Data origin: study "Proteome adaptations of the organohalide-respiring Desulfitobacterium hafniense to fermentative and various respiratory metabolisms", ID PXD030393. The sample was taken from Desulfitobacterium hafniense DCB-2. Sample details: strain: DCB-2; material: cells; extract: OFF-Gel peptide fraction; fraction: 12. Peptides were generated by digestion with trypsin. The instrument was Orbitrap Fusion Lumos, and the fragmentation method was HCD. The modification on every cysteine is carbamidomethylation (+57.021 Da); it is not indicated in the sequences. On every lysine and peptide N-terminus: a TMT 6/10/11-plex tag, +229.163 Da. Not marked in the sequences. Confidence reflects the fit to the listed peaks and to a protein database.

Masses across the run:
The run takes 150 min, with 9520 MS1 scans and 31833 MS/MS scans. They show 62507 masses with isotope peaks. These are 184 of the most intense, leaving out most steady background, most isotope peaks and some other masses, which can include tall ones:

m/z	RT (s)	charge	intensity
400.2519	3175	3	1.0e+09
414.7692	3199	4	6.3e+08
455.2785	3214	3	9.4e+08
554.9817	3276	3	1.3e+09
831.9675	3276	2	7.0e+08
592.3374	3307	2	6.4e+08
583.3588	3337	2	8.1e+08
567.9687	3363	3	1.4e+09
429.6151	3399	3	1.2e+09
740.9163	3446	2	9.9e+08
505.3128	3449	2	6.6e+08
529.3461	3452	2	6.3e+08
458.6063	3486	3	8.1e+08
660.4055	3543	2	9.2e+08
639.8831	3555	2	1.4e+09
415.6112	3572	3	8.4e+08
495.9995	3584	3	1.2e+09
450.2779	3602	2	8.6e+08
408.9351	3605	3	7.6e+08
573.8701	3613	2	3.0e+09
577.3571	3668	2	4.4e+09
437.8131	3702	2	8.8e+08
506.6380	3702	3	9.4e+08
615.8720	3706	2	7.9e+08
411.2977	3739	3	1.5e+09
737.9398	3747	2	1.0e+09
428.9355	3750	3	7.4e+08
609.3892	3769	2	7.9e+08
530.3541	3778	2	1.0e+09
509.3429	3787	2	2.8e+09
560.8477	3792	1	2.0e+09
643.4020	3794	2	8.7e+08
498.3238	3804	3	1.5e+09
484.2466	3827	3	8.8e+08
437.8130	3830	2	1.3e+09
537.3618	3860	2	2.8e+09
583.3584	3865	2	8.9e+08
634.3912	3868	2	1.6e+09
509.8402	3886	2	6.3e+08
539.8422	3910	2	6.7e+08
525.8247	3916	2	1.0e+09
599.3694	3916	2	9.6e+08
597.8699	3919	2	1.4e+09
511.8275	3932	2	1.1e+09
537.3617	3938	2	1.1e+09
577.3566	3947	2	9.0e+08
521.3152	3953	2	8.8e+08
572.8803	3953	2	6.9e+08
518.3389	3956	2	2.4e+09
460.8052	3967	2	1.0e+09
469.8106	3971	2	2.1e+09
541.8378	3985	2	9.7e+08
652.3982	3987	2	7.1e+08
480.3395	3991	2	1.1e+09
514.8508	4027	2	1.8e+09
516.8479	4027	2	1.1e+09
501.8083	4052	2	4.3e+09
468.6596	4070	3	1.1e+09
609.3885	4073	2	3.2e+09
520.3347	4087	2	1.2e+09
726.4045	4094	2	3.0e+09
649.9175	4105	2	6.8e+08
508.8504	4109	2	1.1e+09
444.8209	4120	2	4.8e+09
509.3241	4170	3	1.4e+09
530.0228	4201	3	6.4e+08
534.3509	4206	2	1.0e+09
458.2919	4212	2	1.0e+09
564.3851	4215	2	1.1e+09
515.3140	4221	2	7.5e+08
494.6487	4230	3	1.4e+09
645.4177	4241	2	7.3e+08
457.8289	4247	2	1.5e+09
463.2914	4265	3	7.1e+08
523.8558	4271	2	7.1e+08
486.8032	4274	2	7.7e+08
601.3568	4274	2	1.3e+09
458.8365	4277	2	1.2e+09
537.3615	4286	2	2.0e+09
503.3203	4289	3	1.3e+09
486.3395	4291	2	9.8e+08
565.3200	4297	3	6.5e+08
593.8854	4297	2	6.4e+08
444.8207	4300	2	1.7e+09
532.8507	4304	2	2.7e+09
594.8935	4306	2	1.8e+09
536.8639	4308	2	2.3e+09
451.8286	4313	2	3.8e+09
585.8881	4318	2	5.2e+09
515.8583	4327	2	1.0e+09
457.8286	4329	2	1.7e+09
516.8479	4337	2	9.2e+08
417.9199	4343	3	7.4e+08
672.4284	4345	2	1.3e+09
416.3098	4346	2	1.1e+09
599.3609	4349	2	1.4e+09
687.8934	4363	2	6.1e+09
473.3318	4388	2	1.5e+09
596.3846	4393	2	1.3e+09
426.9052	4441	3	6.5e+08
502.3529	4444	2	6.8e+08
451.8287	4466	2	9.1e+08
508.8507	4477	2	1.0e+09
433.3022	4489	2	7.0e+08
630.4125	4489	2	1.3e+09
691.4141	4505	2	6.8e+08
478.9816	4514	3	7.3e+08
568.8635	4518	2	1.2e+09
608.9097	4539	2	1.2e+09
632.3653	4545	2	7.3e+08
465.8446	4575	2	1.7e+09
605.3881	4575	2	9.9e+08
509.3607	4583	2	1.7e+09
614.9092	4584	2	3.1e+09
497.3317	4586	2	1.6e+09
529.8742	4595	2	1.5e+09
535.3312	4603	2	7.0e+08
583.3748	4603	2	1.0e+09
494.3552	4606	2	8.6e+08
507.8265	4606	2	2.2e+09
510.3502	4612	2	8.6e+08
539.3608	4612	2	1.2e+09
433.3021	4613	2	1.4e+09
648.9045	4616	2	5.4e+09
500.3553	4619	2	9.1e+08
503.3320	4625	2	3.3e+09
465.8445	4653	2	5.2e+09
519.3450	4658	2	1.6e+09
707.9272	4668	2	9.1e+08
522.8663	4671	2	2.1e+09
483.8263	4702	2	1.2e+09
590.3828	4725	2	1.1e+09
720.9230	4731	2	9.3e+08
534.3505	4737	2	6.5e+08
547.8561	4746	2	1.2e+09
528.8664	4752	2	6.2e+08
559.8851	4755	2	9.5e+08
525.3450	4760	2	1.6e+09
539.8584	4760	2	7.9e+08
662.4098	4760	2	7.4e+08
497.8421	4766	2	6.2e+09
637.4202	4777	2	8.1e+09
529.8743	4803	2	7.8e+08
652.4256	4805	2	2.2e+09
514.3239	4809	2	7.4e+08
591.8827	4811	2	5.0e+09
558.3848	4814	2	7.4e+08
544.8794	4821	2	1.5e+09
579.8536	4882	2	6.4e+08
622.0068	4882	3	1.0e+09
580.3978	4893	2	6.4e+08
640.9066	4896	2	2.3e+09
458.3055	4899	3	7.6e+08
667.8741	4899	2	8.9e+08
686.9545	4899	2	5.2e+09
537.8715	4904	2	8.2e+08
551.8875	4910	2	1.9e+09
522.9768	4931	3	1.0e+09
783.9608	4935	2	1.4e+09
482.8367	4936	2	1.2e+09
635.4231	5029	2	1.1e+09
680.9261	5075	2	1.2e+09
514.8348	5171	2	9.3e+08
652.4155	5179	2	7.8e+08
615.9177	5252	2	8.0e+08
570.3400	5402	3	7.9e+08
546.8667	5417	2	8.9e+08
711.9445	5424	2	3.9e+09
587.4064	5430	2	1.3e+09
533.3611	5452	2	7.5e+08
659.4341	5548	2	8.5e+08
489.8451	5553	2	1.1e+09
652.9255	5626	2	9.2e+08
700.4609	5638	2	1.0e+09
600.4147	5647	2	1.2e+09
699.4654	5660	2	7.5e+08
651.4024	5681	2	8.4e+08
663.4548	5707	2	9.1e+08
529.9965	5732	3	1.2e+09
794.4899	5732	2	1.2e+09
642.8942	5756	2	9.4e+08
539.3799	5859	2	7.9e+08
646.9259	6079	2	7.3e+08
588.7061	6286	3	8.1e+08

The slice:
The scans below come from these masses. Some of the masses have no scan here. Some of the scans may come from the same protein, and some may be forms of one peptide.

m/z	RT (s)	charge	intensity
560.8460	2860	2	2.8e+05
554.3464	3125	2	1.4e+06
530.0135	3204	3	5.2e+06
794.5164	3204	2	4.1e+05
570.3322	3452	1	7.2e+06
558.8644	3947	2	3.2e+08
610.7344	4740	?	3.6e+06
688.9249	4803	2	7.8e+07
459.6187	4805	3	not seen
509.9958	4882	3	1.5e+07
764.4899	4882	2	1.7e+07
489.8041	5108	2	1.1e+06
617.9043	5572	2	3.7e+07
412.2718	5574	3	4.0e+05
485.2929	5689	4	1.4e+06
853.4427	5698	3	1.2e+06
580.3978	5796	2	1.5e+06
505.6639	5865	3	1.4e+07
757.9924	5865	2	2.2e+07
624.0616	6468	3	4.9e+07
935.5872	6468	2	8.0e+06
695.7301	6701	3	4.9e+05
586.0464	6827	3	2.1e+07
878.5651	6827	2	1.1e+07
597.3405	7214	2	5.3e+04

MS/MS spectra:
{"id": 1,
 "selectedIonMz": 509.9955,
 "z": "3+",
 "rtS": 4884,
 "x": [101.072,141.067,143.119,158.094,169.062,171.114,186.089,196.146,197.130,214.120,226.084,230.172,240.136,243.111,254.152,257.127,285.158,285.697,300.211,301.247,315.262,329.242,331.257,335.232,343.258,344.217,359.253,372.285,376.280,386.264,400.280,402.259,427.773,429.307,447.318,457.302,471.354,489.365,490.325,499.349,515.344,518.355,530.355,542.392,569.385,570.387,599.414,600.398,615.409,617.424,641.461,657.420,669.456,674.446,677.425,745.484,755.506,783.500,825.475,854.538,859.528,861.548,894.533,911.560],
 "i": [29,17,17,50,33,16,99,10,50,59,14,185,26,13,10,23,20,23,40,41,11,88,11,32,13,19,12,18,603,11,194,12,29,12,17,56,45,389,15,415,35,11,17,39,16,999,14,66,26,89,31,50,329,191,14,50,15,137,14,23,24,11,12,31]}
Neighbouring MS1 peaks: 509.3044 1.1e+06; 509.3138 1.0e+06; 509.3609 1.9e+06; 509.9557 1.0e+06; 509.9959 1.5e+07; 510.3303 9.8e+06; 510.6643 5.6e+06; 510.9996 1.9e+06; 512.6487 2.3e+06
Plausible peptides: {"VAVAVNAGQIK": 0.99}
Source protein: Enolase 2 (eno2, Q24MW5)
Fragment matches: 376.280 (y1) | 489.365 (y2) | 617.424 (y3) | 674.446 (y4) | 745.484 (y5) | 859.528 (y6) | 329.242 (b1) | 400.280 (b2) | 499.349 (b3) | 570.387 (b4) | 669.456 (b5) | 783.500 (b6) | 854.538 (b7) | 911.560 (b8) | 359.253 (y1-NH3) | 599.414 (y3-H2O) | 600.398 (y3-NH3) | 657.420 (y4-NH3) | 894.533 (b8-NH3) | 301.247 (a1) | 372.285 (a2) | 471.354 (a3) | 542.392 (a4) | 641.461 (a5) | 755.506 (a6) | 143.119 (int AV-CO) | 158.094 (int NA-CO) | 171.114 (int AV) | 186.089 (int NA) | 214.120 (int VN) | 243.111 (int NAG) | 257.127 (int AGQ) | 285.158 (int AVN) | 101.072 (Q immonium) | 230.172 (intact tag)

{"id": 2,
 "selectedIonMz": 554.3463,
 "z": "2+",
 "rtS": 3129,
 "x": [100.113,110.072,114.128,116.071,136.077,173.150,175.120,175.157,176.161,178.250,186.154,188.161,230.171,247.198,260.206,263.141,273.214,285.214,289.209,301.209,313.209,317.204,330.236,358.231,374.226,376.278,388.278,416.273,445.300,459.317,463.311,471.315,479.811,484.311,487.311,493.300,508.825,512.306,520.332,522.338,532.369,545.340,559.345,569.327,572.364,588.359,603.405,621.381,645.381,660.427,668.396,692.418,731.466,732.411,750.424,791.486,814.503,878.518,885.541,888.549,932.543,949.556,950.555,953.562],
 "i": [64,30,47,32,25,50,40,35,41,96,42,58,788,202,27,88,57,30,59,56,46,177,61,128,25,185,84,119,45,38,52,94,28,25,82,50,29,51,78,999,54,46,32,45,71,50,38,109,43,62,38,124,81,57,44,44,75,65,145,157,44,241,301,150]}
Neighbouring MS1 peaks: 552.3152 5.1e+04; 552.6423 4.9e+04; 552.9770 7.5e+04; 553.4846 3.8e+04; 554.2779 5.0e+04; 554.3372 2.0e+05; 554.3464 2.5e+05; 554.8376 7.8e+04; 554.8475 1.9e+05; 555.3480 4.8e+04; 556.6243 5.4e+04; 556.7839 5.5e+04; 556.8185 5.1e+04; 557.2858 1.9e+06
Plausible peptides: {"SVATGSK": 0.99}
Source protein: Tryptophan synthase beta chain (trpB, B8FVH6)
Fragment matches: 376.278 (y1) | 463.311 (y2) | 520.332 (y3) | 621.381 (y4) | 692.418 (y5) | 791.486 (y6) | 317.204 (b1) | 416.273 (b2) | 487.311 (b3) | 588.359 (b4) | 645.381 (b5) | 732.411 (b6) | 445.300 (y2-H2O) | 289.209 (a1) | 388.278 (a2) | 459.317 (a3) | 545.340 (parent-H2O^2) | 230.171 (intact tag)

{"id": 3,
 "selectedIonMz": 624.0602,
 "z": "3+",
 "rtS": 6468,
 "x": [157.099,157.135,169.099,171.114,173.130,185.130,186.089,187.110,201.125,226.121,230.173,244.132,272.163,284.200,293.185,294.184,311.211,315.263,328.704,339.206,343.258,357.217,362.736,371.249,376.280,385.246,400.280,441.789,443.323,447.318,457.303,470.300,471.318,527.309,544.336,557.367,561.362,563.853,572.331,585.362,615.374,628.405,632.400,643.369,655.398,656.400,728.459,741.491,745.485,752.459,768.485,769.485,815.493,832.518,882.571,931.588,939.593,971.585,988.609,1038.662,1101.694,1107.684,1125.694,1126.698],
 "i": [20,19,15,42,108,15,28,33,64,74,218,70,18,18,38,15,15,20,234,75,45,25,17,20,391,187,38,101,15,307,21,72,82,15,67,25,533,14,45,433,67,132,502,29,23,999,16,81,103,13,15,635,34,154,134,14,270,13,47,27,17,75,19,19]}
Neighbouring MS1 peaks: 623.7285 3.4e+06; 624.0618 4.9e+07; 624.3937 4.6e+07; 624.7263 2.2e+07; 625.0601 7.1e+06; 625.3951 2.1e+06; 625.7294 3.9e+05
Plausible peptides: {"LGANAILGVSLANAK": 0.99}
Source protein: Enolase 2 (eno2, Q24MW5)
Fragment matches: 376.280 (y1) | 447.318 (y2) | 561.362 (y3) | 632.400 (y4) | 745.485 (y5) | 832.518 (y6) | 931.588 (y7) | 988.609 (y8) | 1101.694 (y9) | 343.258 (b1) | 400.280 (b2) | 471.318 (b3) | 585.362 (b4) | 656.400 (b5) | 769.485 (b6) | 882.571 (b7) | 939.593 (b8) | 1038.662 (b9) | 1125.694 (b10) | 544.336 (y3-NH3) | 615.374 (y4-NH3) | 728.459 (y5-NH3) | 815.493 (y6-NH3) | 971.585 (y8-NH3) | 752.459 (b6-NH3) | 1107.684 (b10-H2O) | 315.263 (a1) | 443.323 (a3) | 557.367 (a4) | 628.405 (a5) | 741.491 (a6) | 157.099 (int GV) | 157.135 (int AI-CO) | 169.099 (int VS-H2O) | 171.114 (int LG) | 173.130 (int SL-CO) | 185.130 (int AI) | 186.089 (int AN) | 187.110 (int VS) | 201.125 (int SL) | 226.121 (int GVS-H2O) | 244.132 (int GVS) | 272.163 (int SLA) | 284.200 (int ILG) | 357.217 (int LGVS) | 230.173 (intact tag) | 1126.698 (b10 isotope)

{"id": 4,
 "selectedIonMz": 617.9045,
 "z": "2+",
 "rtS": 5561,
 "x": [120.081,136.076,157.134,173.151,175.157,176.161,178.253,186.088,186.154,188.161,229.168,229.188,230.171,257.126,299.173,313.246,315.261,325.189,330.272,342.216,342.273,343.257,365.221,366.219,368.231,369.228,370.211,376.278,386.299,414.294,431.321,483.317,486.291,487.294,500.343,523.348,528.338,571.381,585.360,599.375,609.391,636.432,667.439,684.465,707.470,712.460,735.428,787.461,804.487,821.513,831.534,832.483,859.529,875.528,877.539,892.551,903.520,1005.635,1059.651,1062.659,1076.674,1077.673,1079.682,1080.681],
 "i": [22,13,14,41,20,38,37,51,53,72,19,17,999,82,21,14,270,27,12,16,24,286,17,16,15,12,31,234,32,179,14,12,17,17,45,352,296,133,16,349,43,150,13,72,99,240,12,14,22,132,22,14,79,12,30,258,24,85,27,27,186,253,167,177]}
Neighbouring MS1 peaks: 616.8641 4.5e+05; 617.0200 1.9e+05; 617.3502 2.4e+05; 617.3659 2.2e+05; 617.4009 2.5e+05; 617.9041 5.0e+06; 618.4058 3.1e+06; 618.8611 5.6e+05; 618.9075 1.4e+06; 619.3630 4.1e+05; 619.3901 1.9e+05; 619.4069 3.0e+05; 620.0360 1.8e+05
Plausible peptides: {"IANAIFK": 0.99}
Source protein: Anaerobic ribonucleoside-triphosphate reductase (Dhaf_0351, B8G1P5)
Fragment matches: 376.278 (y1) | 523.348 (y2) | 636.432 (y3) | 707.470 (y4) | 821.513 (y5) | 892.551 (y6) | 343.257 (b1) | 414.294 (b2) | 528.338 (b3) | 599.375 (b4) | 712.460 (b5) | 859.529 (b6) | 804.487 (y5-NH3) | 875.528 (y6-NH3) | 315.261 (a1) | 386.299 (a2) | 500.343 (a3) | 571.381 (a4) | 684.465 (a5) | 831.534 (a6) | 609.391 (parent-NH3^2) | 186.088 (int AN) | 257.126 (int ANA) | 299.173 (int NAI) | 370.211 (int ANAI) | 120.081 (F immonium) | 230.171 (intact tag)

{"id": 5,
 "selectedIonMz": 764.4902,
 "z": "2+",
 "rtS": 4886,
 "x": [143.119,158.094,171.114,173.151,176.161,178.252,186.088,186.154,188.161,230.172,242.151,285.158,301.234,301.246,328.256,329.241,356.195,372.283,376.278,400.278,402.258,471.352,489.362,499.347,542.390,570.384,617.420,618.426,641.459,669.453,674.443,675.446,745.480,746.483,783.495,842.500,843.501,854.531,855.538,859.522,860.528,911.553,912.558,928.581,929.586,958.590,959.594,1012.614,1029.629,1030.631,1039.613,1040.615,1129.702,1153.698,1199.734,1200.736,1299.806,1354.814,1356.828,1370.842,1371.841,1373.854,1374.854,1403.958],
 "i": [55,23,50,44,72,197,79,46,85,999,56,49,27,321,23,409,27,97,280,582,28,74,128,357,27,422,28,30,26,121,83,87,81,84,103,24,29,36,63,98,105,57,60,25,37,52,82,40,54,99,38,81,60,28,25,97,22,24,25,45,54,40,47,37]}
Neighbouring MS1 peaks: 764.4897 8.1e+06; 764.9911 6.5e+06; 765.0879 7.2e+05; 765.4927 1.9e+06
Same neutral mass as scan 1, in a different charge state and at about the same time. The peaks in common include scan 1's b7, b8, y1, y2, y3, y4, y5 and y6.
Plausible peptides: {"VAVAVNAGQIK": 0.99}
Source protein: Enolase 2 (eno2, Q24MW5)
Fragment matches: 376.278 (y1) | 489.362 (y2) | 617.420 (y3) | 674.443 (y4) | 745.480 (y5) | 859.522 (y6) | 958.590 (y7) | 1029.629 (y8) | 1199.734 (y10) | 329.241 (b1) | 400.278 (b2) | 499.347 (b3) | 570.384 (b4) | 669.453 (b5) | 783.495 (b6) | 854.531 (b7) | 911.553 (b8) | 1039.613 (b9) | 842.500 (y6-NH3) | 301.246 (a1) | 372.283 (a2) | 471.352 (a3) | 542.390 (a4) | 641.459 (a5) | 143.119 (int AV-CO) | 158.094 (int NA-CO) | 171.114 (int AV) | 186.088 (int NA) | 242.151 (int QI) | 285.158 (int AVN) | 356.195 (int AVNA) | 230.172 (intact tag) | 860.528 (y6 isotope) | 912.558 (b8 isotope)

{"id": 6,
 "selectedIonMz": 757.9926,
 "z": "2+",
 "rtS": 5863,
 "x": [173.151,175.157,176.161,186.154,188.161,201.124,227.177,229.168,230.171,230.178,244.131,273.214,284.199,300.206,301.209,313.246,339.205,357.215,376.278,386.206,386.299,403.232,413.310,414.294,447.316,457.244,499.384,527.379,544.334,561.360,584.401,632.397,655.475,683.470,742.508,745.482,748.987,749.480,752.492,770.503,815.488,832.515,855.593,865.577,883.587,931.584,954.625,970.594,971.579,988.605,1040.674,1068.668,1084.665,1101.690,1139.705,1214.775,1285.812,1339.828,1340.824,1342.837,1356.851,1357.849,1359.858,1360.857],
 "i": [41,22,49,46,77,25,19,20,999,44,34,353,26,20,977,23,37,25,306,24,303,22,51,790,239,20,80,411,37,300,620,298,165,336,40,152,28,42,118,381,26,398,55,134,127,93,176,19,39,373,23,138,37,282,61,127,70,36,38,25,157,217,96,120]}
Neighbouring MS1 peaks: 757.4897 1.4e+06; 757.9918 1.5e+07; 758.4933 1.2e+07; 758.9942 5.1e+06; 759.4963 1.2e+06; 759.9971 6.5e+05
Relative to scan 3, this peptide measures about 355.19 Da lighter. The peaks in common include scan 3's y2, y3, y4, y5, y6, y7, y8 and y9. Shifted by that mass: scan 3's b5 to 301.209 (b1 here), b6 to 414.294 (b2 here), b7 to 527.379 (b3 here), b8 to 584.401 (b4 here), b9 to 683.470 (b5 here).
Plausible peptides: {"AILGVSLANAK": 0.99}
Source protein: Enolase 2 (eno2, Q24MW5)
Fragment matches: 376.278 (y1) | 447.316 (y2) | 561.360 (y3) | 632.397 (y4) | 745.482 (y5) | 832.515 (y6) | 931.584 (y7) | 988.605 (y8) | 1101.690 (y9) | 1214.775 (y10) | 301.209 (b1) | 414.294 (b2) | 527.379 (b3) | 584.401 (b4) | 683.470 (b5) | 770.503 (b6) | 883.587 (b7) | 954.625 (b8) | 1068.668 (b9) | 1139.705 (b10) | 544.334 (y3-NH3) | 815.488 (y6-NH3) | 970.594 (y8-H2O) | 971.579 (y8-NH3) | 1084.665 (y9-NH3) | 752.492 (b6-H2O) | 865.577 (b7-H2O) | 273.214 (a1) | 386.299 (a2) | 499.384 (a3) | 655.475 (a5) | 742.508 (a6) | 855.593 (a7) | 1040.674 (a9) | 748.987 (parent-H2O^2) | 749.480 (parent-NH3^2) | 201.124 (int SL) | 227.177 (int IL) | 244.131 (int GVS) | 284.199 (int ILG) | 357.215 (int LGVS) | 386.206 (int SLAN) | 230.171 (intact tag)

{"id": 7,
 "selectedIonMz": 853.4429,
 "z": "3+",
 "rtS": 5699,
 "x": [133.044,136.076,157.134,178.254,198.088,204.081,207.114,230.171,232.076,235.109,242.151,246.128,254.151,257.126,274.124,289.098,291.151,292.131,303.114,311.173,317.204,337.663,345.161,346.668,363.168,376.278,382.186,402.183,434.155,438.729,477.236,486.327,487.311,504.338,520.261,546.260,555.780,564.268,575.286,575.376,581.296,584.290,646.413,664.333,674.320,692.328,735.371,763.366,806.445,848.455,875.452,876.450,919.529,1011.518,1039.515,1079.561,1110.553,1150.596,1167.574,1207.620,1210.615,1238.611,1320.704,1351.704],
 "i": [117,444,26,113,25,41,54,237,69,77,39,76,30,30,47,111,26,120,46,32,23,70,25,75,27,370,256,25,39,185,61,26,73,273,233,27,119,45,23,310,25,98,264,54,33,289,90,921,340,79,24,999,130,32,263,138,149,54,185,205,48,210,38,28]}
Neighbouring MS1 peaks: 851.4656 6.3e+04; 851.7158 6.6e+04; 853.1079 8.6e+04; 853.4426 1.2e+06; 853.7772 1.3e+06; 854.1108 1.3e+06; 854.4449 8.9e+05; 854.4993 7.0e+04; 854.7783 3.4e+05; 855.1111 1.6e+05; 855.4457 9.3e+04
Plausible peptides: {"SCSQALYAGAIGACLCAAQK": 0.99}
Source protein: CoA-substrate-specific enzyme activase (Dhaf_3911, B8FSD8)
Fragment matches: 376.278 (y1) | 504.338 (y2) | 575.376 (y3) | 646.413 (y4) | 806.445 (y5) | 919.529 (y6) | 1079.561 (y7) | 1150.596 (y8) | 1207.620 (y9) | 1320.704 (y10) | 317.204 (b1) | 477.236 (b2) | 564.268 (b3) | 692.328 (b4) | 763.366 (b5) | 876.450 (b6) | 1039.515 (b7) | 1110.553 (b8) | 1167.574 (b9) | 1238.611 (b10) | 1351.704 (b11) | 486.327 (y2-H2O) | 487.311 (y2-NH3) | 546.260 (b3-H2O) | 674.320 (b4-H2O) | 664.333 (a4) | 735.371 (a5) | 848.455 (a6) | 1011.518 (a7) | 1210.615 (a10) | 204.081 (int AC-CO) | 207.114 (int YA-CO) | 232.076 (int AC) | 235.109 (int YA) | 242.151 (int GAI) | 246.128 (int CL-CO) | 274.124 (int CL) | 289.098 (int GAC) | 292.131 (int YAG) | 303.114 (int CAA) | 345.161 (int ACL) | 363.168 (int YAGA) | 402.183 (int IGAC) | 434.155 (int CLC) | 133.044 (C(cam) immonium) | 136.076 (Y immonium) | 230.171 (intact tag)

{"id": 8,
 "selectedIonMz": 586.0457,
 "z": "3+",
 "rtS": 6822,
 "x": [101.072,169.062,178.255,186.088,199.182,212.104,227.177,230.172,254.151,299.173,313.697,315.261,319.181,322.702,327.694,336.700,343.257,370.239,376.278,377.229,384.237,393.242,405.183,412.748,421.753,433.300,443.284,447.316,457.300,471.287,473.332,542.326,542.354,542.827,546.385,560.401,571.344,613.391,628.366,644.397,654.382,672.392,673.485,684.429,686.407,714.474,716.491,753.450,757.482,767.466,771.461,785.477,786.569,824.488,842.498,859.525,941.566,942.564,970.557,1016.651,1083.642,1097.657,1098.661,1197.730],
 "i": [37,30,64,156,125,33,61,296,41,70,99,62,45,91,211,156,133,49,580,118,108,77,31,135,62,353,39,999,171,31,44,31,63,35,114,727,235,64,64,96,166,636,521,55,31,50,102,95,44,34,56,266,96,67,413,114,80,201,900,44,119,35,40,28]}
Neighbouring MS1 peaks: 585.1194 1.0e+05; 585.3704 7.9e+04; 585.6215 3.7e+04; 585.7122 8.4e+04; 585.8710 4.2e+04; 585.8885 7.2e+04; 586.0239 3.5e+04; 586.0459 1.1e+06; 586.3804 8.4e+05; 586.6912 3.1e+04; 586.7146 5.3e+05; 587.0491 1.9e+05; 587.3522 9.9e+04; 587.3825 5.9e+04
Plausible peptides: {"INNTLGQILLAK": 0.99}
Source protein: Tryptophan synthase beta chain (trpB, B8FVH6)
Fragment matches: 376.278 (y1) | 447.316 (y2) | 560.401 (y3) | 673.485 (y4) | 786.569 (y5) | 343.257 (b1) | 457.300 (b2) | 571.344 (b3) | 672.392 (b4) | 785.477 (b5) | 842.498 (b6) | 970.557 (b7) | 1083.642 (b8) | 654.382 (b4-H2O) | 767.466 (b5-H2O) | 824.488 (b6-H2O) | 315.261 (a1) | 644.397 (a4) | 757.482 (a5) | 942.564 (a7) | 186.088 (int GQ) | 199.182 (int IL-CO) | 227.177 (int IL) | 299.173 (int LGQ) | 101.072 (Q immonium) | 230.172 (intact tag)

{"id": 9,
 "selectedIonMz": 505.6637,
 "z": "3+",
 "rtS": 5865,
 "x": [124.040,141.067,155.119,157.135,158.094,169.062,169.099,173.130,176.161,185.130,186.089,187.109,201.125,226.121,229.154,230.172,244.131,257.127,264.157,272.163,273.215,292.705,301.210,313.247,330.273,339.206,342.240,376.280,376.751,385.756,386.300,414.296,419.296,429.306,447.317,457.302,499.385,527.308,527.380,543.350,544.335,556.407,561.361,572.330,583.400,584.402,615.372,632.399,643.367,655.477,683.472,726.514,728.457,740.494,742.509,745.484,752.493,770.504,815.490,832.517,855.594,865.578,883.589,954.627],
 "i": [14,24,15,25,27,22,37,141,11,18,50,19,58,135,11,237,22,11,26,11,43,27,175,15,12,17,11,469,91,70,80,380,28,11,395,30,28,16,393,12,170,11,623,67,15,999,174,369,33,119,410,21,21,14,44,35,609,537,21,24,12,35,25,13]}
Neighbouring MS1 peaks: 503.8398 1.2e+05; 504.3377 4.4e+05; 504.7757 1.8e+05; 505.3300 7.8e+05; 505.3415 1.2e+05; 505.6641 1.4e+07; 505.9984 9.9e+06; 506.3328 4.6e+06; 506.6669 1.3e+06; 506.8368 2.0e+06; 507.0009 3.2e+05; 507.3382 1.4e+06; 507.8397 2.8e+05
Same neutral mass as scan 6, at another charge and at about the same time. Shared peaks include that scan's b7, b8, y1, y2, y3, y4, y5 and y6.
Plausible peptides: {"AILGVSLANAK": 0.99}
Source protein: Enolase 2 (eno2, Q24MW5)
Fragment matches: 376.280 (y1) | 447.317 (y2) | 561.361 (y3) | 632.399 (y4) | 745.484 (y5) | 832.517 (y6) | 301.210 (b1) | 414.296 (b2) | 527.380 (b3) | 584.402 (b4) | 683.472 (b5) | 770.504 (b6) | 883.589 (b7) | 954.627 (b8) | 429.306 (y2-H2O) | 543.350 (y3-H2O) | 544.335 (y3-NH3) | 615.372 (y4-NH3) | 728.457 (y5-NH3) | 815.490 (y6-NH3) | 752.493 (b6-H2O) | 865.578 (b7-H2O) | 273.215 (a1) | 386.300 (a2) | 499.385 (a3) | 556.407 (a4) | 655.477 (a5) | 742.509 (a6) | 855.594 (a7) | 157.135 (int LA-CO) | 158.094 (int AN-CO) | 169.099 (int VS-H2O) | 173.130 (int SL-CO) | 185.130 (int LA) | 186.089 (int AN) | 187.109 (int VS) | 201.125 (int SL) | 226.121 (int GVS-H2O) | 244.131 (int GVS) | 257.127 (int ANA) | 272.163 (int SLA) | 230.172 (intact tag)

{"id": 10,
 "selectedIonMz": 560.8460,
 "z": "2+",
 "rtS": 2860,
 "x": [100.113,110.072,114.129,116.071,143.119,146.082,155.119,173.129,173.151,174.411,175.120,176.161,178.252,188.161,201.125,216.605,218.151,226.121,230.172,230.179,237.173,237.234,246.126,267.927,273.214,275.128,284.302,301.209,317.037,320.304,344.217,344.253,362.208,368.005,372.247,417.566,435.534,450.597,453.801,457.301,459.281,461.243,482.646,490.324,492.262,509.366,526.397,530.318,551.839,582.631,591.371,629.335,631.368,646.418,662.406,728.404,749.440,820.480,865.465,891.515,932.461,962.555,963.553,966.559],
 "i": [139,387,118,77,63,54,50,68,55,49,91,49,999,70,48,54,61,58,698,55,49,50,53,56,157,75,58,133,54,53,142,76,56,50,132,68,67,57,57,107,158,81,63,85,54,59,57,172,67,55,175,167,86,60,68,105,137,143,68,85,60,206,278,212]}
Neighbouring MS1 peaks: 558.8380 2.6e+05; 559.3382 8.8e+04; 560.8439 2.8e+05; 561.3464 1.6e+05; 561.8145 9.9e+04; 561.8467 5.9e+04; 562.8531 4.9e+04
Plausible peptides: {"AASATGGK": 0.98}
Source protein: Anaerobic ribonucleoside-triphosphate reductase (Dhaf_0351, B8G1P5)
Fragment matches: 490.324 (y3) | 591.371 (y4) | 662.406 (y5) | 749.440 (y6) | 820.480 (y7) | 301.209 (b1) | 372.247 (b2) | 459.281 (b3) | 530.318 (b4) | 631.368 (b5) | 273.214 (a1) | 344.253 (a2) | 551.839 (parent-H2O^2) | 230.172 (intact tag)

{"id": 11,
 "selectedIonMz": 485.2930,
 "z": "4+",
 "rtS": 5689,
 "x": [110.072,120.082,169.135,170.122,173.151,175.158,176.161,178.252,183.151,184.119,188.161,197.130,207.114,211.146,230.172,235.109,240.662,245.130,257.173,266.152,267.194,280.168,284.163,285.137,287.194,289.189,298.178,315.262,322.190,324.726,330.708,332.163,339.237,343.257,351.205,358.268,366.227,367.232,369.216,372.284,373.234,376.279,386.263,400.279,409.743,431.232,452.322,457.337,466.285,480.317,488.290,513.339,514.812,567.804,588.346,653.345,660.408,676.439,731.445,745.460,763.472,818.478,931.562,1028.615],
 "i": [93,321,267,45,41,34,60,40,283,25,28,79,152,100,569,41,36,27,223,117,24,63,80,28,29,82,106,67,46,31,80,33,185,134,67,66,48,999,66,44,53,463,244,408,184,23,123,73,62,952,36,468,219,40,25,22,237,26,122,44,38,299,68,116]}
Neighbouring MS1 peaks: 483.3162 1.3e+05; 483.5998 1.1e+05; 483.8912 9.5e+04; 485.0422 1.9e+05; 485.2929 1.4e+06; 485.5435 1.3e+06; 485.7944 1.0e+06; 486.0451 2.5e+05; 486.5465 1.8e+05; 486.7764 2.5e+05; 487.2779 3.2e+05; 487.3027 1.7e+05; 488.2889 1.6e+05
Plausible peptides: {"HIPVSFPISAFHK": 0.99}
Source protein: Anaerobic ribonucleoside-triphosphate reductase (Dhaf_0351, B8G1P5)
Fragment matches: 376.279 (y1) | 513.339 (y2) | 257.173 (y2^2) | 660.408 (y3) | 330.708 (y3^2) | 731.445 (y4) | 366.227 (y4^2) | 818.478 (y5) | 409.743 (y5^2) | 931.562 (y6) | 466.285 (y6^2) | 1028.615 (y7) | 514.812 (y7^2) | 588.346 (y8^2) | 367.232 (b1) | 184.119 (b1^2) | 480.317 (b2) | 240.662 (b2^2) | 289.189 (b3^2) | 676.439 (b4) | 763.472 (b5) | 358.268 (y1-H2O) | 745.460 (b5-H2O) | 373.234 (b5-H2O^2) | 339.237 (a1) | 452.322 (a2) | 169.135 (int PV-CO) | 183.151 (int IP-CO) | 197.130 (int PV) | 207.114 (int SF-CO) | 211.146 (int IP) | 235.109 (int SF) | 245.130 (int FP) | 266.152 (int PVS-H2O) | 280.168 (int PIS-H2O) | 284.163 (int PVS) | 285.137 (int FH) | 298.178 (int PIS) | 332.163 (int SFP) | 369.216 (int PISA) | 431.232 (int PVSF) | 653.345 (int PISAFH) | 110.072 (H immonium) | 120.082 (F immonium) | 230.172 (intact tag)

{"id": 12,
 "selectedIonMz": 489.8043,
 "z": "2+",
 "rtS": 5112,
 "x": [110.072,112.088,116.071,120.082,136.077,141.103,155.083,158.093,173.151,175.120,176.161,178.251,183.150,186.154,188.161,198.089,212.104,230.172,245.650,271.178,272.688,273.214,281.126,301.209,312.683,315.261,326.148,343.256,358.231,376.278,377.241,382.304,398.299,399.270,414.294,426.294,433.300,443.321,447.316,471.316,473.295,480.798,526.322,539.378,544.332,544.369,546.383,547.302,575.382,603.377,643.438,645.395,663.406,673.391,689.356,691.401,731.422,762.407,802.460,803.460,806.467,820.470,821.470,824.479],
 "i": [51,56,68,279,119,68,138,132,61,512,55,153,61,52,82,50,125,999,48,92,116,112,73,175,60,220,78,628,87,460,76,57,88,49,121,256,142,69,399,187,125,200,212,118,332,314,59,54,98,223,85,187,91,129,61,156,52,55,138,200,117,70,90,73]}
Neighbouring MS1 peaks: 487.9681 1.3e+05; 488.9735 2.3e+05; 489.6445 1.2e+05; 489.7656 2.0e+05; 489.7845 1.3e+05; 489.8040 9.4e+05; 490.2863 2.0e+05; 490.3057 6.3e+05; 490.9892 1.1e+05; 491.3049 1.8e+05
Plausible peptides: {"AVGSFLR": 0.60}
Source protein: phosphoribosylaminoimidazolesuccinocarboxamide synthase (Dhaf_0799, B8FWX6), if the peptide is right
Fragment matches: 175.120 (y1) | 301.209 (b1) | 544.332 (b4) | 691.401 (b5) | 158.093 (y1-NH3) | 271.178 (y2-NH3) | 526.322 (b4-H2O) | 673.391 (b5-H2O) | 273.214 (a1) | 663.406 (a5) | 480.798 (parent-H2O^2) | 112.088 (R-NH3 immonium) | 120.082 (F immonium) | 230.172 (intact tag)

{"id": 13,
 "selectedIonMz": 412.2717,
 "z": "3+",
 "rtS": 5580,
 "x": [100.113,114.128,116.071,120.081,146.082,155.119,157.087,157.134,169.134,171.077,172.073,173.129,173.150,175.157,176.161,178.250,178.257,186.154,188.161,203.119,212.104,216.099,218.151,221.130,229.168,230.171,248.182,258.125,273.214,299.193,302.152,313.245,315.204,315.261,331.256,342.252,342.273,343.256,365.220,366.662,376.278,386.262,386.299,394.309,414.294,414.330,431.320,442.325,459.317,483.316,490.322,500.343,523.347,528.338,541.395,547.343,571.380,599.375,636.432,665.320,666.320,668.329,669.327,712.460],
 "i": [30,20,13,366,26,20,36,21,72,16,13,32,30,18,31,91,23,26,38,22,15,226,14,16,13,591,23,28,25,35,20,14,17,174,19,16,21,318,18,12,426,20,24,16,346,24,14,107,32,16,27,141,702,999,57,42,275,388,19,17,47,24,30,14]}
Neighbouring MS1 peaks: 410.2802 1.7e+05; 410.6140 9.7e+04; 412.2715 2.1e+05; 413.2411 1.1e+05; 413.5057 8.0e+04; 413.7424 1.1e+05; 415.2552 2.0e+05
The same neutral mass as scan 4, in a different charge state and at about the same time. Shared peaks include scan 4's b1, b2, b3, b4, b5, y1, y2 and y3.
Plausible peptides: {"IANAIFK": 0.98}
Source protein: Anaerobic ribonucleoside-triphosphate reductase (Dhaf_0351, B8G1P5)
Fragment matches: 376.278 (y1) | 523.347 (y2) | 636.432 (y3) | 343.256 (b1) | 414.294 (b2) | 528.338 (b3) | 599.375 (b4) | 712.460 (b5) | 315.261 (a1) | 386.299 (a2) | 500.343 (a3) | 571.380 (a4) | 120.081 (F immonium) | 230.171 (intact tag)

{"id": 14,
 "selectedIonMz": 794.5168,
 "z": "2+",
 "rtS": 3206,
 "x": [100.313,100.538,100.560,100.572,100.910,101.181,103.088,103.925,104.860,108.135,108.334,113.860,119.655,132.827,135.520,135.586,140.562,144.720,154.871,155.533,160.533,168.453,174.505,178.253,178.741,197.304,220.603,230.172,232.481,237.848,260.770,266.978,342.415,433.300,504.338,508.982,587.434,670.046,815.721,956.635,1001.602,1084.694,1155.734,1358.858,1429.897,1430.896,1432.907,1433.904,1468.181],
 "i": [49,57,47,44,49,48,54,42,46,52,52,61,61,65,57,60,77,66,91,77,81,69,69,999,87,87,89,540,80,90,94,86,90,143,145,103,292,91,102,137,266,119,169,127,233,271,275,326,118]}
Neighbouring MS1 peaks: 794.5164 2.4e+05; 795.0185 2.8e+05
Plausible peptides: {"KIQQQAGK": 0.90}
Source protein: CoA-substrate-specific enzyme activase (Dhaf_3911, B8FSD8)
Fragment matches: 433.300 (y2) | 504.338 (y3) | 1001.602 (y7) | 587.434 (b1) | 956.635 (b4) | 1084.694 (b5) | 1155.734 (b6) | 230.172 (intact tag)

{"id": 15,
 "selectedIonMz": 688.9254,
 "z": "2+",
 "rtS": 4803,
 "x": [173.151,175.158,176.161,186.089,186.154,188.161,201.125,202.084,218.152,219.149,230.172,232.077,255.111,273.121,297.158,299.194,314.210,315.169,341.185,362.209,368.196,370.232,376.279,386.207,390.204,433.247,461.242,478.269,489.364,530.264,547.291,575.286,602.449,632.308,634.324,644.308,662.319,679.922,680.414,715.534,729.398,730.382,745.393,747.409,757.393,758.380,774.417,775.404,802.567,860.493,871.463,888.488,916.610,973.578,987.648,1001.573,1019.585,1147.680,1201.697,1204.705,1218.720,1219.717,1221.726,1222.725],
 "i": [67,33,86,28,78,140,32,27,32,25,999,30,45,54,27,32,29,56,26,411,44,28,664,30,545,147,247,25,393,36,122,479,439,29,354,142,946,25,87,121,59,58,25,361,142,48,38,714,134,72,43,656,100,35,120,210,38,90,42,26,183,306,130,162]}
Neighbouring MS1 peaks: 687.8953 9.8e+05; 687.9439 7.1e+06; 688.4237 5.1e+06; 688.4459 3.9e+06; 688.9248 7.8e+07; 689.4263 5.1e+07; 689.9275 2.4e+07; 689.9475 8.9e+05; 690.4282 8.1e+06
Plausible peptides: {"CANSILIK": 0.99}
Source protein: Enolase 2 (eno2, Q24MW5)
Fragment matches: 376.279 (y1) | 489.364 (y2) | 602.449 (y3) | 715.534 (y4) | 802.567 (y5) | 916.610 (y6) | 987.648 (y7) | 390.204 (b1) | 461.242 (b2) | 575.286 (b3) | 662.319 (b4) | 775.404 (b5) | 888.488 (b6) | 1001.573 (b7) | 644.308 (b4-H2O) | 757.393 (b5-H2O) | 758.380 (b5-NH3) | 871.463 (b6-NH3) | 362.209 (a1) | 433.247 (a2) | 547.291 (a3) | 634.324 (a4) | 747.409 (a5) | 860.493 (a6) | 973.578 (a7) | 679.922 (parent-H2O^2) | 680.414 (parent-NH3^2) | 186.089 (int AN) | 201.125 (int SI) | 202.084 (int NS) | 255.111 (int ANS-H2O) | 273.121 (int ANS) | 297.158 (int NSI-H2O) | 314.210 (int SIL) | 315.169 (int NSI) | 386.207 (int ANSI) | 230.172 (intact tag)

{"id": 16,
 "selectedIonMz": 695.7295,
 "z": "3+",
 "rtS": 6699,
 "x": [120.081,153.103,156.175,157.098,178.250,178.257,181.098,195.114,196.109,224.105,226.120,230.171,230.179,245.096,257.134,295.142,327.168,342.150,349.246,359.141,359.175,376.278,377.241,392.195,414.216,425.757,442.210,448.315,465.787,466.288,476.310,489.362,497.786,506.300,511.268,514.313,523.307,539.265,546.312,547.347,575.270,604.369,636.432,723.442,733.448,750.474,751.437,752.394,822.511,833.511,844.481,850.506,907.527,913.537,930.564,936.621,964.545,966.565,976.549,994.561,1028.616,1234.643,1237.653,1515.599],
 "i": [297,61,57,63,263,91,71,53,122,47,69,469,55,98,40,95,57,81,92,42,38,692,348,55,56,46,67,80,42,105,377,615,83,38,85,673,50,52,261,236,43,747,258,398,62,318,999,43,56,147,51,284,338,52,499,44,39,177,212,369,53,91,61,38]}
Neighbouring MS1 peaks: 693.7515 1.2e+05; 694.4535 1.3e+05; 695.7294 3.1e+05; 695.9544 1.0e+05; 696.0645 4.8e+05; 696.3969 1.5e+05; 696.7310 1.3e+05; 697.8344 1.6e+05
Plausible peptides: {"FVAGFVGSPPM[+15.9949]NFIK": 0.98}
Source protein: ABC transporter related (Dhaf_2630, B8FVE7)
Fragment matches: 376.278 (y1) | 489.362 (y2) | 636.432 (y3) | 750.474 (y4) | 497.786 (y6^2) | 546.312 (y7^2) | 377.241 (b1) | 476.310 (b2) | 547.347 (b3) | 604.369 (b4) | 751.437 (b5) | 850.506 (b6) | 907.527 (b7) | 994.561 (b8) | 733.448 (y4-NH3) | 833.511 (y5-CH4SO) | 930.564 (y6-CH4SO) | 465.787 (y6-CH4SO^2) | 514.313 (y7-CH4SO^2) | 976.549 (b8-H2O) | 349.246 (a1) | 448.315 (a2) | 723.442 (a5) | 822.511 (a6) | 966.565 (a8) | 157.098 (int VG) | 195.114 (int PP) | 245.096 (int PM[+15.9949]) | 342.150 (int PPM[+15.9949]) | 359.141 (int PM[+15.9949]N) | 120.081 (F immonium) | 230.171 (intact tag)

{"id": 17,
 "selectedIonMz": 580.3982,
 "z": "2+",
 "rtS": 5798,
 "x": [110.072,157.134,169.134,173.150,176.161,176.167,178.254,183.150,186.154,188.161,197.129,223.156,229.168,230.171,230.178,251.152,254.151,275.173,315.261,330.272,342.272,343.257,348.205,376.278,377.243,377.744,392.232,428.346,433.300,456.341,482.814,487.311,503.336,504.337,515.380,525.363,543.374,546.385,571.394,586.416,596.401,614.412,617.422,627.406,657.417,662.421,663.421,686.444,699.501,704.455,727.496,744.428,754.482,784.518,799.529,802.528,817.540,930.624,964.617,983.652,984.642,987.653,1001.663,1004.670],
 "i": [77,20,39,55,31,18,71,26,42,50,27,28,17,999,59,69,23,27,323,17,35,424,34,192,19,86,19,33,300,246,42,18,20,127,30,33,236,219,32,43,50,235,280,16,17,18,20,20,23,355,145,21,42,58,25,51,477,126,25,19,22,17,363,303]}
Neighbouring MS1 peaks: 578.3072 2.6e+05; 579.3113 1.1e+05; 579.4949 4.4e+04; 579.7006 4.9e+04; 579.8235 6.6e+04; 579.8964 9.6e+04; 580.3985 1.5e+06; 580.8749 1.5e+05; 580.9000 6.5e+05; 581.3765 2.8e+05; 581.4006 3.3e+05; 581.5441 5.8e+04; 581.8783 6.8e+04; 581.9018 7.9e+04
Plausible peptides: {"ILSALGK": 0.99}
Source protein: Lytic transglycosylase catalytic (Dhaf_4119, B8FTN6)
Fragment matches: 376.278 (y1) | 433.300 (y2) | 546.385 (y3) | 617.422 (y4) | 704.455 (y5) | 817.540 (y6) | 343.257 (b1) | 456.341 (b2) | 543.374 (b3) | 614.412 (b4) | 727.496 (b5) | 784.518 (b6) | 686.444 (y5-H2O) | 799.529 (y6-H2O) | 525.363 (b3-H2O) | 596.401 (b4-H2O) | 315.261 (a1) | 428.346 (a2) | 515.380 (a3) | 586.416 (a4) | 699.501 (a5) | 571.394 (parent-H2O^2) | 230.171 (intact tag)

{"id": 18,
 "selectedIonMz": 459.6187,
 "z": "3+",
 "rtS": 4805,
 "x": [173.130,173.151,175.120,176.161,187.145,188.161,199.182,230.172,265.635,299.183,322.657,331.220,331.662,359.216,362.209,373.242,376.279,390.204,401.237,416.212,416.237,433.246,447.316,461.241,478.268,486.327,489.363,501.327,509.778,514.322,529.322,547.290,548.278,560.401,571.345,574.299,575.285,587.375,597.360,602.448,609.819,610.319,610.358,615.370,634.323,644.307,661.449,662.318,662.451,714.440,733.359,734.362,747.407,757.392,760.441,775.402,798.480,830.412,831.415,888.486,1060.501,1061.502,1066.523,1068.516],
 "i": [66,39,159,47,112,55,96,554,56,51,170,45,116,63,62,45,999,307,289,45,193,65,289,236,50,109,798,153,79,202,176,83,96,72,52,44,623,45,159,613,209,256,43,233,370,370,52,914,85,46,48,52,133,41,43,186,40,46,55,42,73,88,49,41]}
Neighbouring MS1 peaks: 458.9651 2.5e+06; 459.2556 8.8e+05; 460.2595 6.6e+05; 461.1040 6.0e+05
The same neutral mass as scan 15, at another charge and at about the same time. Recurring here: that scan's b2, b3, b4, b5, b6, y1, y2 and y3.
Plausible peptides: {"CANSILIK": 0.99}
Source protein: Enolase 2 (eno2, Q24MW5)
Fragment matches: 376.279 (y1) | 489.363 (y2) | 602.448 (y3) | 390.204 (b1) | 461.241 (b2) | 575.285 (b3) | 662.318 (b4) | 775.402 (b5) | 888.486 (b6) | 644.307 (b4-H2O) | 757.392 (b5-H2O) | 362.209 (a1) | 433.246 (a2) | 547.290 (a3) | 634.323 (a4) | 747.407 (a5) | 230.172 (intact tag)

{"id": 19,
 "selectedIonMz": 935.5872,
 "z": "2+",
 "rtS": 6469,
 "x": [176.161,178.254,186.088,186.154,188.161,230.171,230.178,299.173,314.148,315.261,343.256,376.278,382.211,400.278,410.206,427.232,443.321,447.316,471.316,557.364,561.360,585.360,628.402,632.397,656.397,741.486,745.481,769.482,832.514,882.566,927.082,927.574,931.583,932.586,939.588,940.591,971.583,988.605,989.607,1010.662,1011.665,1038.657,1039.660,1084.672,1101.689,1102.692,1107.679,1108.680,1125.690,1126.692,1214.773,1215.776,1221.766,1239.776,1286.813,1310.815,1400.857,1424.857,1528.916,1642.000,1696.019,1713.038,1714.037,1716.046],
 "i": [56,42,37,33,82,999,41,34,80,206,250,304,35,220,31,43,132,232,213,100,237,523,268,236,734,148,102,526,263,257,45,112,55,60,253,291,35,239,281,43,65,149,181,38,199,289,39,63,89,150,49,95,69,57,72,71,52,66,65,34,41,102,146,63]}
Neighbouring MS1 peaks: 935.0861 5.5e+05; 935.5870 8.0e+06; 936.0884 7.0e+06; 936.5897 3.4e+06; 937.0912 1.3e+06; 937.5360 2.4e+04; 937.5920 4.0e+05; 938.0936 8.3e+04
The same neutral mass as scan 3, at another charge and at about the same time. The peaks in common include that scan's y2, y3, y4, y5, y6, y7, y8 and y9.
Plausible peptides: {"LGANAILGVSLANAK": 0.99}
Source protein: Enolase 2 (eno2, Q24MW5)
Fragment matches: 376.278 (y1) | 447.316 (y2) | 561.360 (y3) | 632.397 (y4) | 745.481 (y5) | 832.514 (y6) | 931.583 (y7) | 988.605 (y8) | 1101.689 (y9) | 1214.773 (y10) | 343.256 (b1) | 400.278 (b2) | 471.316 (b3) | 585.360 (b4) | 656.397 (b5) | 769.482 (b6) | 882.566 (b7) | 939.588 (b8) | 1038.657 (b9) | 1125.690 (b10) | 971.583 (y8-NH3) | 1084.672 (y9-NH3) | 1107.679 (b10-H2O) | 315.261 (a1) | 443.321 (a3) | 557.364 (a4) | 628.402 (a5) | 741.486 (a6) | 1010.662 (a9) | 186.088 (int AN) | 299.173 (int NAI) | 314.148 (int GANA) | 230.171 (intact tag) | 932.586 (y7 isotope) | 940.591 (b8 isotope) | 989.607 (y8 isotope) | 1039.660 (b9 isotope)

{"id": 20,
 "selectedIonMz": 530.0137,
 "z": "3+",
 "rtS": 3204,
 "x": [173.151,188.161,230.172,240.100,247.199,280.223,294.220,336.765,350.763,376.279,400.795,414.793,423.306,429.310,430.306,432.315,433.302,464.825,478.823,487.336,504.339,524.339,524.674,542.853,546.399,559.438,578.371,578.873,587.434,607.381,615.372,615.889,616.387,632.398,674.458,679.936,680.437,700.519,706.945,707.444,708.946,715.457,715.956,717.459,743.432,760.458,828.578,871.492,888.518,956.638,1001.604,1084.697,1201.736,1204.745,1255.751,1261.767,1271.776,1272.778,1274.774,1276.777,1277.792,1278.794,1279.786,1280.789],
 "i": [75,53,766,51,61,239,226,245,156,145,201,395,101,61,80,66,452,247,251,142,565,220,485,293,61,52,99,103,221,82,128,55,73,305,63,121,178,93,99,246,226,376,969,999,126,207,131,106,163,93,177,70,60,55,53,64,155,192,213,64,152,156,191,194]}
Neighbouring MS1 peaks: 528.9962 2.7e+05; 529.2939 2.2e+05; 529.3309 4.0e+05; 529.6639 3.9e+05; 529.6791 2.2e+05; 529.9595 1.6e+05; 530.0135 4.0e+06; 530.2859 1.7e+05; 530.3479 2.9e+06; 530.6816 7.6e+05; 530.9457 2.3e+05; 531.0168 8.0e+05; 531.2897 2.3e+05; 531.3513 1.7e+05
The same neutral mass as scan 14, in a different charge state and at about the same time. The peaks in common include scan 14's b1, b4, b5, y2, y3 and y7.
Plausible peptides: {"KIQQQAGK": 0.99}
Source protein: CoA-substrate-specific enzyme activase (Dhaf_3911, B8FSD8)
Fragment matches: 376.279 (y1) | 433.302 (y2) | 504.339 (y3) | 632.398 (y4) | 760.458 (y5) | 888.518 (y6) | 1001.604 (y7) | 587.434 (b1) | 294.220 (b1^2) | 700.519 (b2) | 350.763 (b2^2) | 828.578 (b3) | 414.793 (b3^2) | 956.638 (b4) | 478.823 (b4^2) | 1084.697 (b5) | 542.853 (b5^2) | 578.371 (b6^2) | 615.372 (y4-NH3) | 743.432 (y5-NH3) | 871.492 (y6-NH3) | 559.438 (a1) | 524.339 (parent-NH3^3) | 230.172 (intact tag) | 578.873 (b6^2 isotope)

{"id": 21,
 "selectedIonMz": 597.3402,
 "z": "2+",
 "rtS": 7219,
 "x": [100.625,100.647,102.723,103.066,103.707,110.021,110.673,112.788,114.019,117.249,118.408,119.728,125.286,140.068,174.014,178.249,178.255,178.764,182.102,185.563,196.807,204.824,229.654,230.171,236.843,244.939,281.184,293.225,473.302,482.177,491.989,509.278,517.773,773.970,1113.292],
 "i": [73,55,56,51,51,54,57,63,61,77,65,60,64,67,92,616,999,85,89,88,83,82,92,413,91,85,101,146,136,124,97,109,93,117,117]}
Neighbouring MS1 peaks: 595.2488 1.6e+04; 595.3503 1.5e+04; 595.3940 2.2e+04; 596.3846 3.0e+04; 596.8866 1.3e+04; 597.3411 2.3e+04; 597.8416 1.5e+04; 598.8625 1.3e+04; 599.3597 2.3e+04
Plausible peptides: unknown

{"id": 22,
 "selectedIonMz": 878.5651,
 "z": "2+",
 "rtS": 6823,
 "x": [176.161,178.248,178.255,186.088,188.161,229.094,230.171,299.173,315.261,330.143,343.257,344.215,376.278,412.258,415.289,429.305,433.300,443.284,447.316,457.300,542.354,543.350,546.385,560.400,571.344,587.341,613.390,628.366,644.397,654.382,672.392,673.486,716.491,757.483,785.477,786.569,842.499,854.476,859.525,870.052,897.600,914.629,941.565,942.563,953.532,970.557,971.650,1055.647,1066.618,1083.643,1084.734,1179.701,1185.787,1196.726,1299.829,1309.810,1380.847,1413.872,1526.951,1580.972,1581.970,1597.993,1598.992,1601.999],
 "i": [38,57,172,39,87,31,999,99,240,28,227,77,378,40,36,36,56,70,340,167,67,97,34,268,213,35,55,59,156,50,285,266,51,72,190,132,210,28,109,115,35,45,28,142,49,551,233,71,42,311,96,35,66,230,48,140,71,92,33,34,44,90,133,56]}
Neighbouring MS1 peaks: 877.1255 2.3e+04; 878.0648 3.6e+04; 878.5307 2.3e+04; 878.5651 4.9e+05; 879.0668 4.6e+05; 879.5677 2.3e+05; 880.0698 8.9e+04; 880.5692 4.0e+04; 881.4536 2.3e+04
The same neutral mass as scan 8, in a different charge state and at about the same time. Shared peaks include that scan's b6, b7, b8, y1, y2, y3, y4 and y5.
Plausible peptides: {"INNTLGQILLAK": 0.99}
Source protein: Tryptophan synthase beta chain (trpB, B8FVH6)
Fragment matches: 376.278 (y1) | 447.316 (y2) | 560.400 (y3) | 673.486 (y4) | 786.569 (y5) | 914.629 (y6) | 971.650 (y7) | 1084.734 (y8) | 1185.787 (y9) | 1299.829 (y10) | 1413.872 (y11) | 343.257 (b1) | 457.300 (b2) | 571.344 (b3) | 672.392 (b4) | 785.477 (b5) | 842.499 (b6) | 970.557 (b7) | 1083.643 (b8) | 1196.726 (b9) | 1309.810 (b10) | 1380.847 (b11) | 897.600 (y6-NH3) | 654.382 (b4-H2O) | 953.532 (b7-NH3) | 1066.618 (b8-NH3) | 1179.701 (b9-NH3) | 315.261 (a1) | 429.305 (a2) | 543.350 (a3) | 644.397 (a4) | 757.483 (a5) | 942.563 (a7) | 1055.647 (a8) | 870.052 (parent-NH3^2) | 186.088 (int GQ) | 229.094 (int NN) | 299.173 (int LGQ) | 330.143 (int NNT) | 412.258 (int LGQI) | 230.171 (intact tag)

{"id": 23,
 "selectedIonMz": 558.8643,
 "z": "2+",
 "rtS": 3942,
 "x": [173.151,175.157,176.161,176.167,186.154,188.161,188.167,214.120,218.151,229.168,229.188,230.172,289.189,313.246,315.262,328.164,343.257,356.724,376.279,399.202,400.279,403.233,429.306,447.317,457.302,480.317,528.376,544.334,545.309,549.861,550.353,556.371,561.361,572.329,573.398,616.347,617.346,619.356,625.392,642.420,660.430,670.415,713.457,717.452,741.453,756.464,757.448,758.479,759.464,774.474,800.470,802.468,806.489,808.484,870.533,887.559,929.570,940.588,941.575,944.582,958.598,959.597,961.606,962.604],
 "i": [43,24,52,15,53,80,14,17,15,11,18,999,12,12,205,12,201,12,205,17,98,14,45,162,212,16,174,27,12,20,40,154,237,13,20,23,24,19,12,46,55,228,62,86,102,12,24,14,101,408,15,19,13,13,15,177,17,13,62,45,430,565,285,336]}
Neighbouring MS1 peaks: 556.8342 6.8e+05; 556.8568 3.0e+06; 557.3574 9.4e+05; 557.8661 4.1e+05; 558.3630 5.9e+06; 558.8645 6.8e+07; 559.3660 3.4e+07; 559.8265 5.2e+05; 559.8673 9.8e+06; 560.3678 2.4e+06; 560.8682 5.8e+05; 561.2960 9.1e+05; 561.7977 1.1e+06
Plausible peptides: {"LGGVNAK": 0.99}
Source protein: Enolase 2 (eno2, Q24MW5)
Fragment matches: 376.279 (y1) | 447.317 (y2) | 561.361 (y3) | 660.430 (y4) | 717.452 (y5) | 774.474 (y6) | 343.257 (b1) | 400.279 (b2) | 457.302 (b3) | 556.371 (b4) | 670.415 (b5) | 741.453 (b6) | 544.334 (y3-NH3) | 642.420 (y4-H2O) | 757.448 (y6-NH3) | 315.262 (a1) | 429.306 (a3) | 528.376 (a4) | 713.457 (a6) | 549.861 (parent-H2O^2) | 550.353 (parent-NH3^2) | 214.120 (int GGV) | 328.164 (int GGVN) | 230.172 (intact tag)

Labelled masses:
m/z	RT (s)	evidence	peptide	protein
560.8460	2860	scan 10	AASATGGK	Anaerobic ribonucleoside-triphosphate reductase (B8G1P5)
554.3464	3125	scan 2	SVATGSK	trpB
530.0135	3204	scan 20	KIQQQAGK	CoA-substrate-specific enzyme activase (B8FSD8)
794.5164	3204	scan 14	KIQQQAGK	CoA-substrate-specific enzyme activase (B8FSD8)
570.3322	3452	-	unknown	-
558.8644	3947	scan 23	LGGVNAK	eno2
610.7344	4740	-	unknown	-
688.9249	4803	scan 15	CANSILIK	eno2
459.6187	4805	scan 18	CANSILIK	eno2
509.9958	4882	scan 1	VAVAVNAGQIK	eno2
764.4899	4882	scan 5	VAVAVNAGQIK	eno2
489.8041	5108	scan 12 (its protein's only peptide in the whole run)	AVGSFLR (uncertain)	phosphoribosylaminoimidazolesuccinocarboxamide synthase (B8FWX6), if the peptide is right (rests on one peptide)
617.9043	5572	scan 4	IANAIFK	Anaerobic ribonucleoside-triphosphate reductase (B8G1P5)
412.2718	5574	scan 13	IANAIFK	Anaerobic ribonucleoside-triphosphate reductase (B8G1P5)
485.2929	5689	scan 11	HIPVSFPISAFHK	Anaerobic ribonucleoside-triphosphate reductase (B8G1P5)
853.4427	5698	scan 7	SCSQALYAGAIGACLCAAQK	CoA-substrate-specific enzyme activase (B8FSD8)
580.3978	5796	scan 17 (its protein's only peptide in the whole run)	ILSALGK	Lytic transglycosylase catalytic (B8FTN6) (rests on one peptide)
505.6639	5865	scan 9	AILGVSLANAK	eno2
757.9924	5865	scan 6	AILGVSLANAK	eno2
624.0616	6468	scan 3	LGANAILGVSLANAK	eno2
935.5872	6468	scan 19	LGANAILGVSLANAK	eno2
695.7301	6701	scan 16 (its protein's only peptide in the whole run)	FVAGFVGSPPM[+15.9949]NFIK	ABC transporter related (B8FVE7) (rests on one peptide)
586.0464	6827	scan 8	INNTLGQILLAK	trpB
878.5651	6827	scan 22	INNTLGQILLAK	trpB
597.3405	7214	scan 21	unknown	-

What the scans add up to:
- Scans 1, 3, 5, 6, 9, 15, 18, 19 and 23: 5 peptides of Enolase 2 (eno2, Q24MW5). These scans cover residues 106-120, 134-140, 330-337 and 378-388 of its 425 residues.
- Scans 2, 8 and 22: 2 peptides of Tryptophan synthase beta chain (trpB, B8FVH6). These scans cover residues 95-106 and 165-171 of its 399 residues.
- Scans 4, 10, 11 and 13: 3 peptides of Anaerobic ribonucleoside-triphosphate reductase (Dhaf_0351, B8G1P5). These scans cover residues 20-34 and 651-663 of its 789 residues.
- Scans 7, 14 and 20: 2 peptides of CoA-substrate-specific enzyme activase (Dhaf_3911, B8FSD8). These scans cover residues 195-202 and 237-256 of its 264 residues.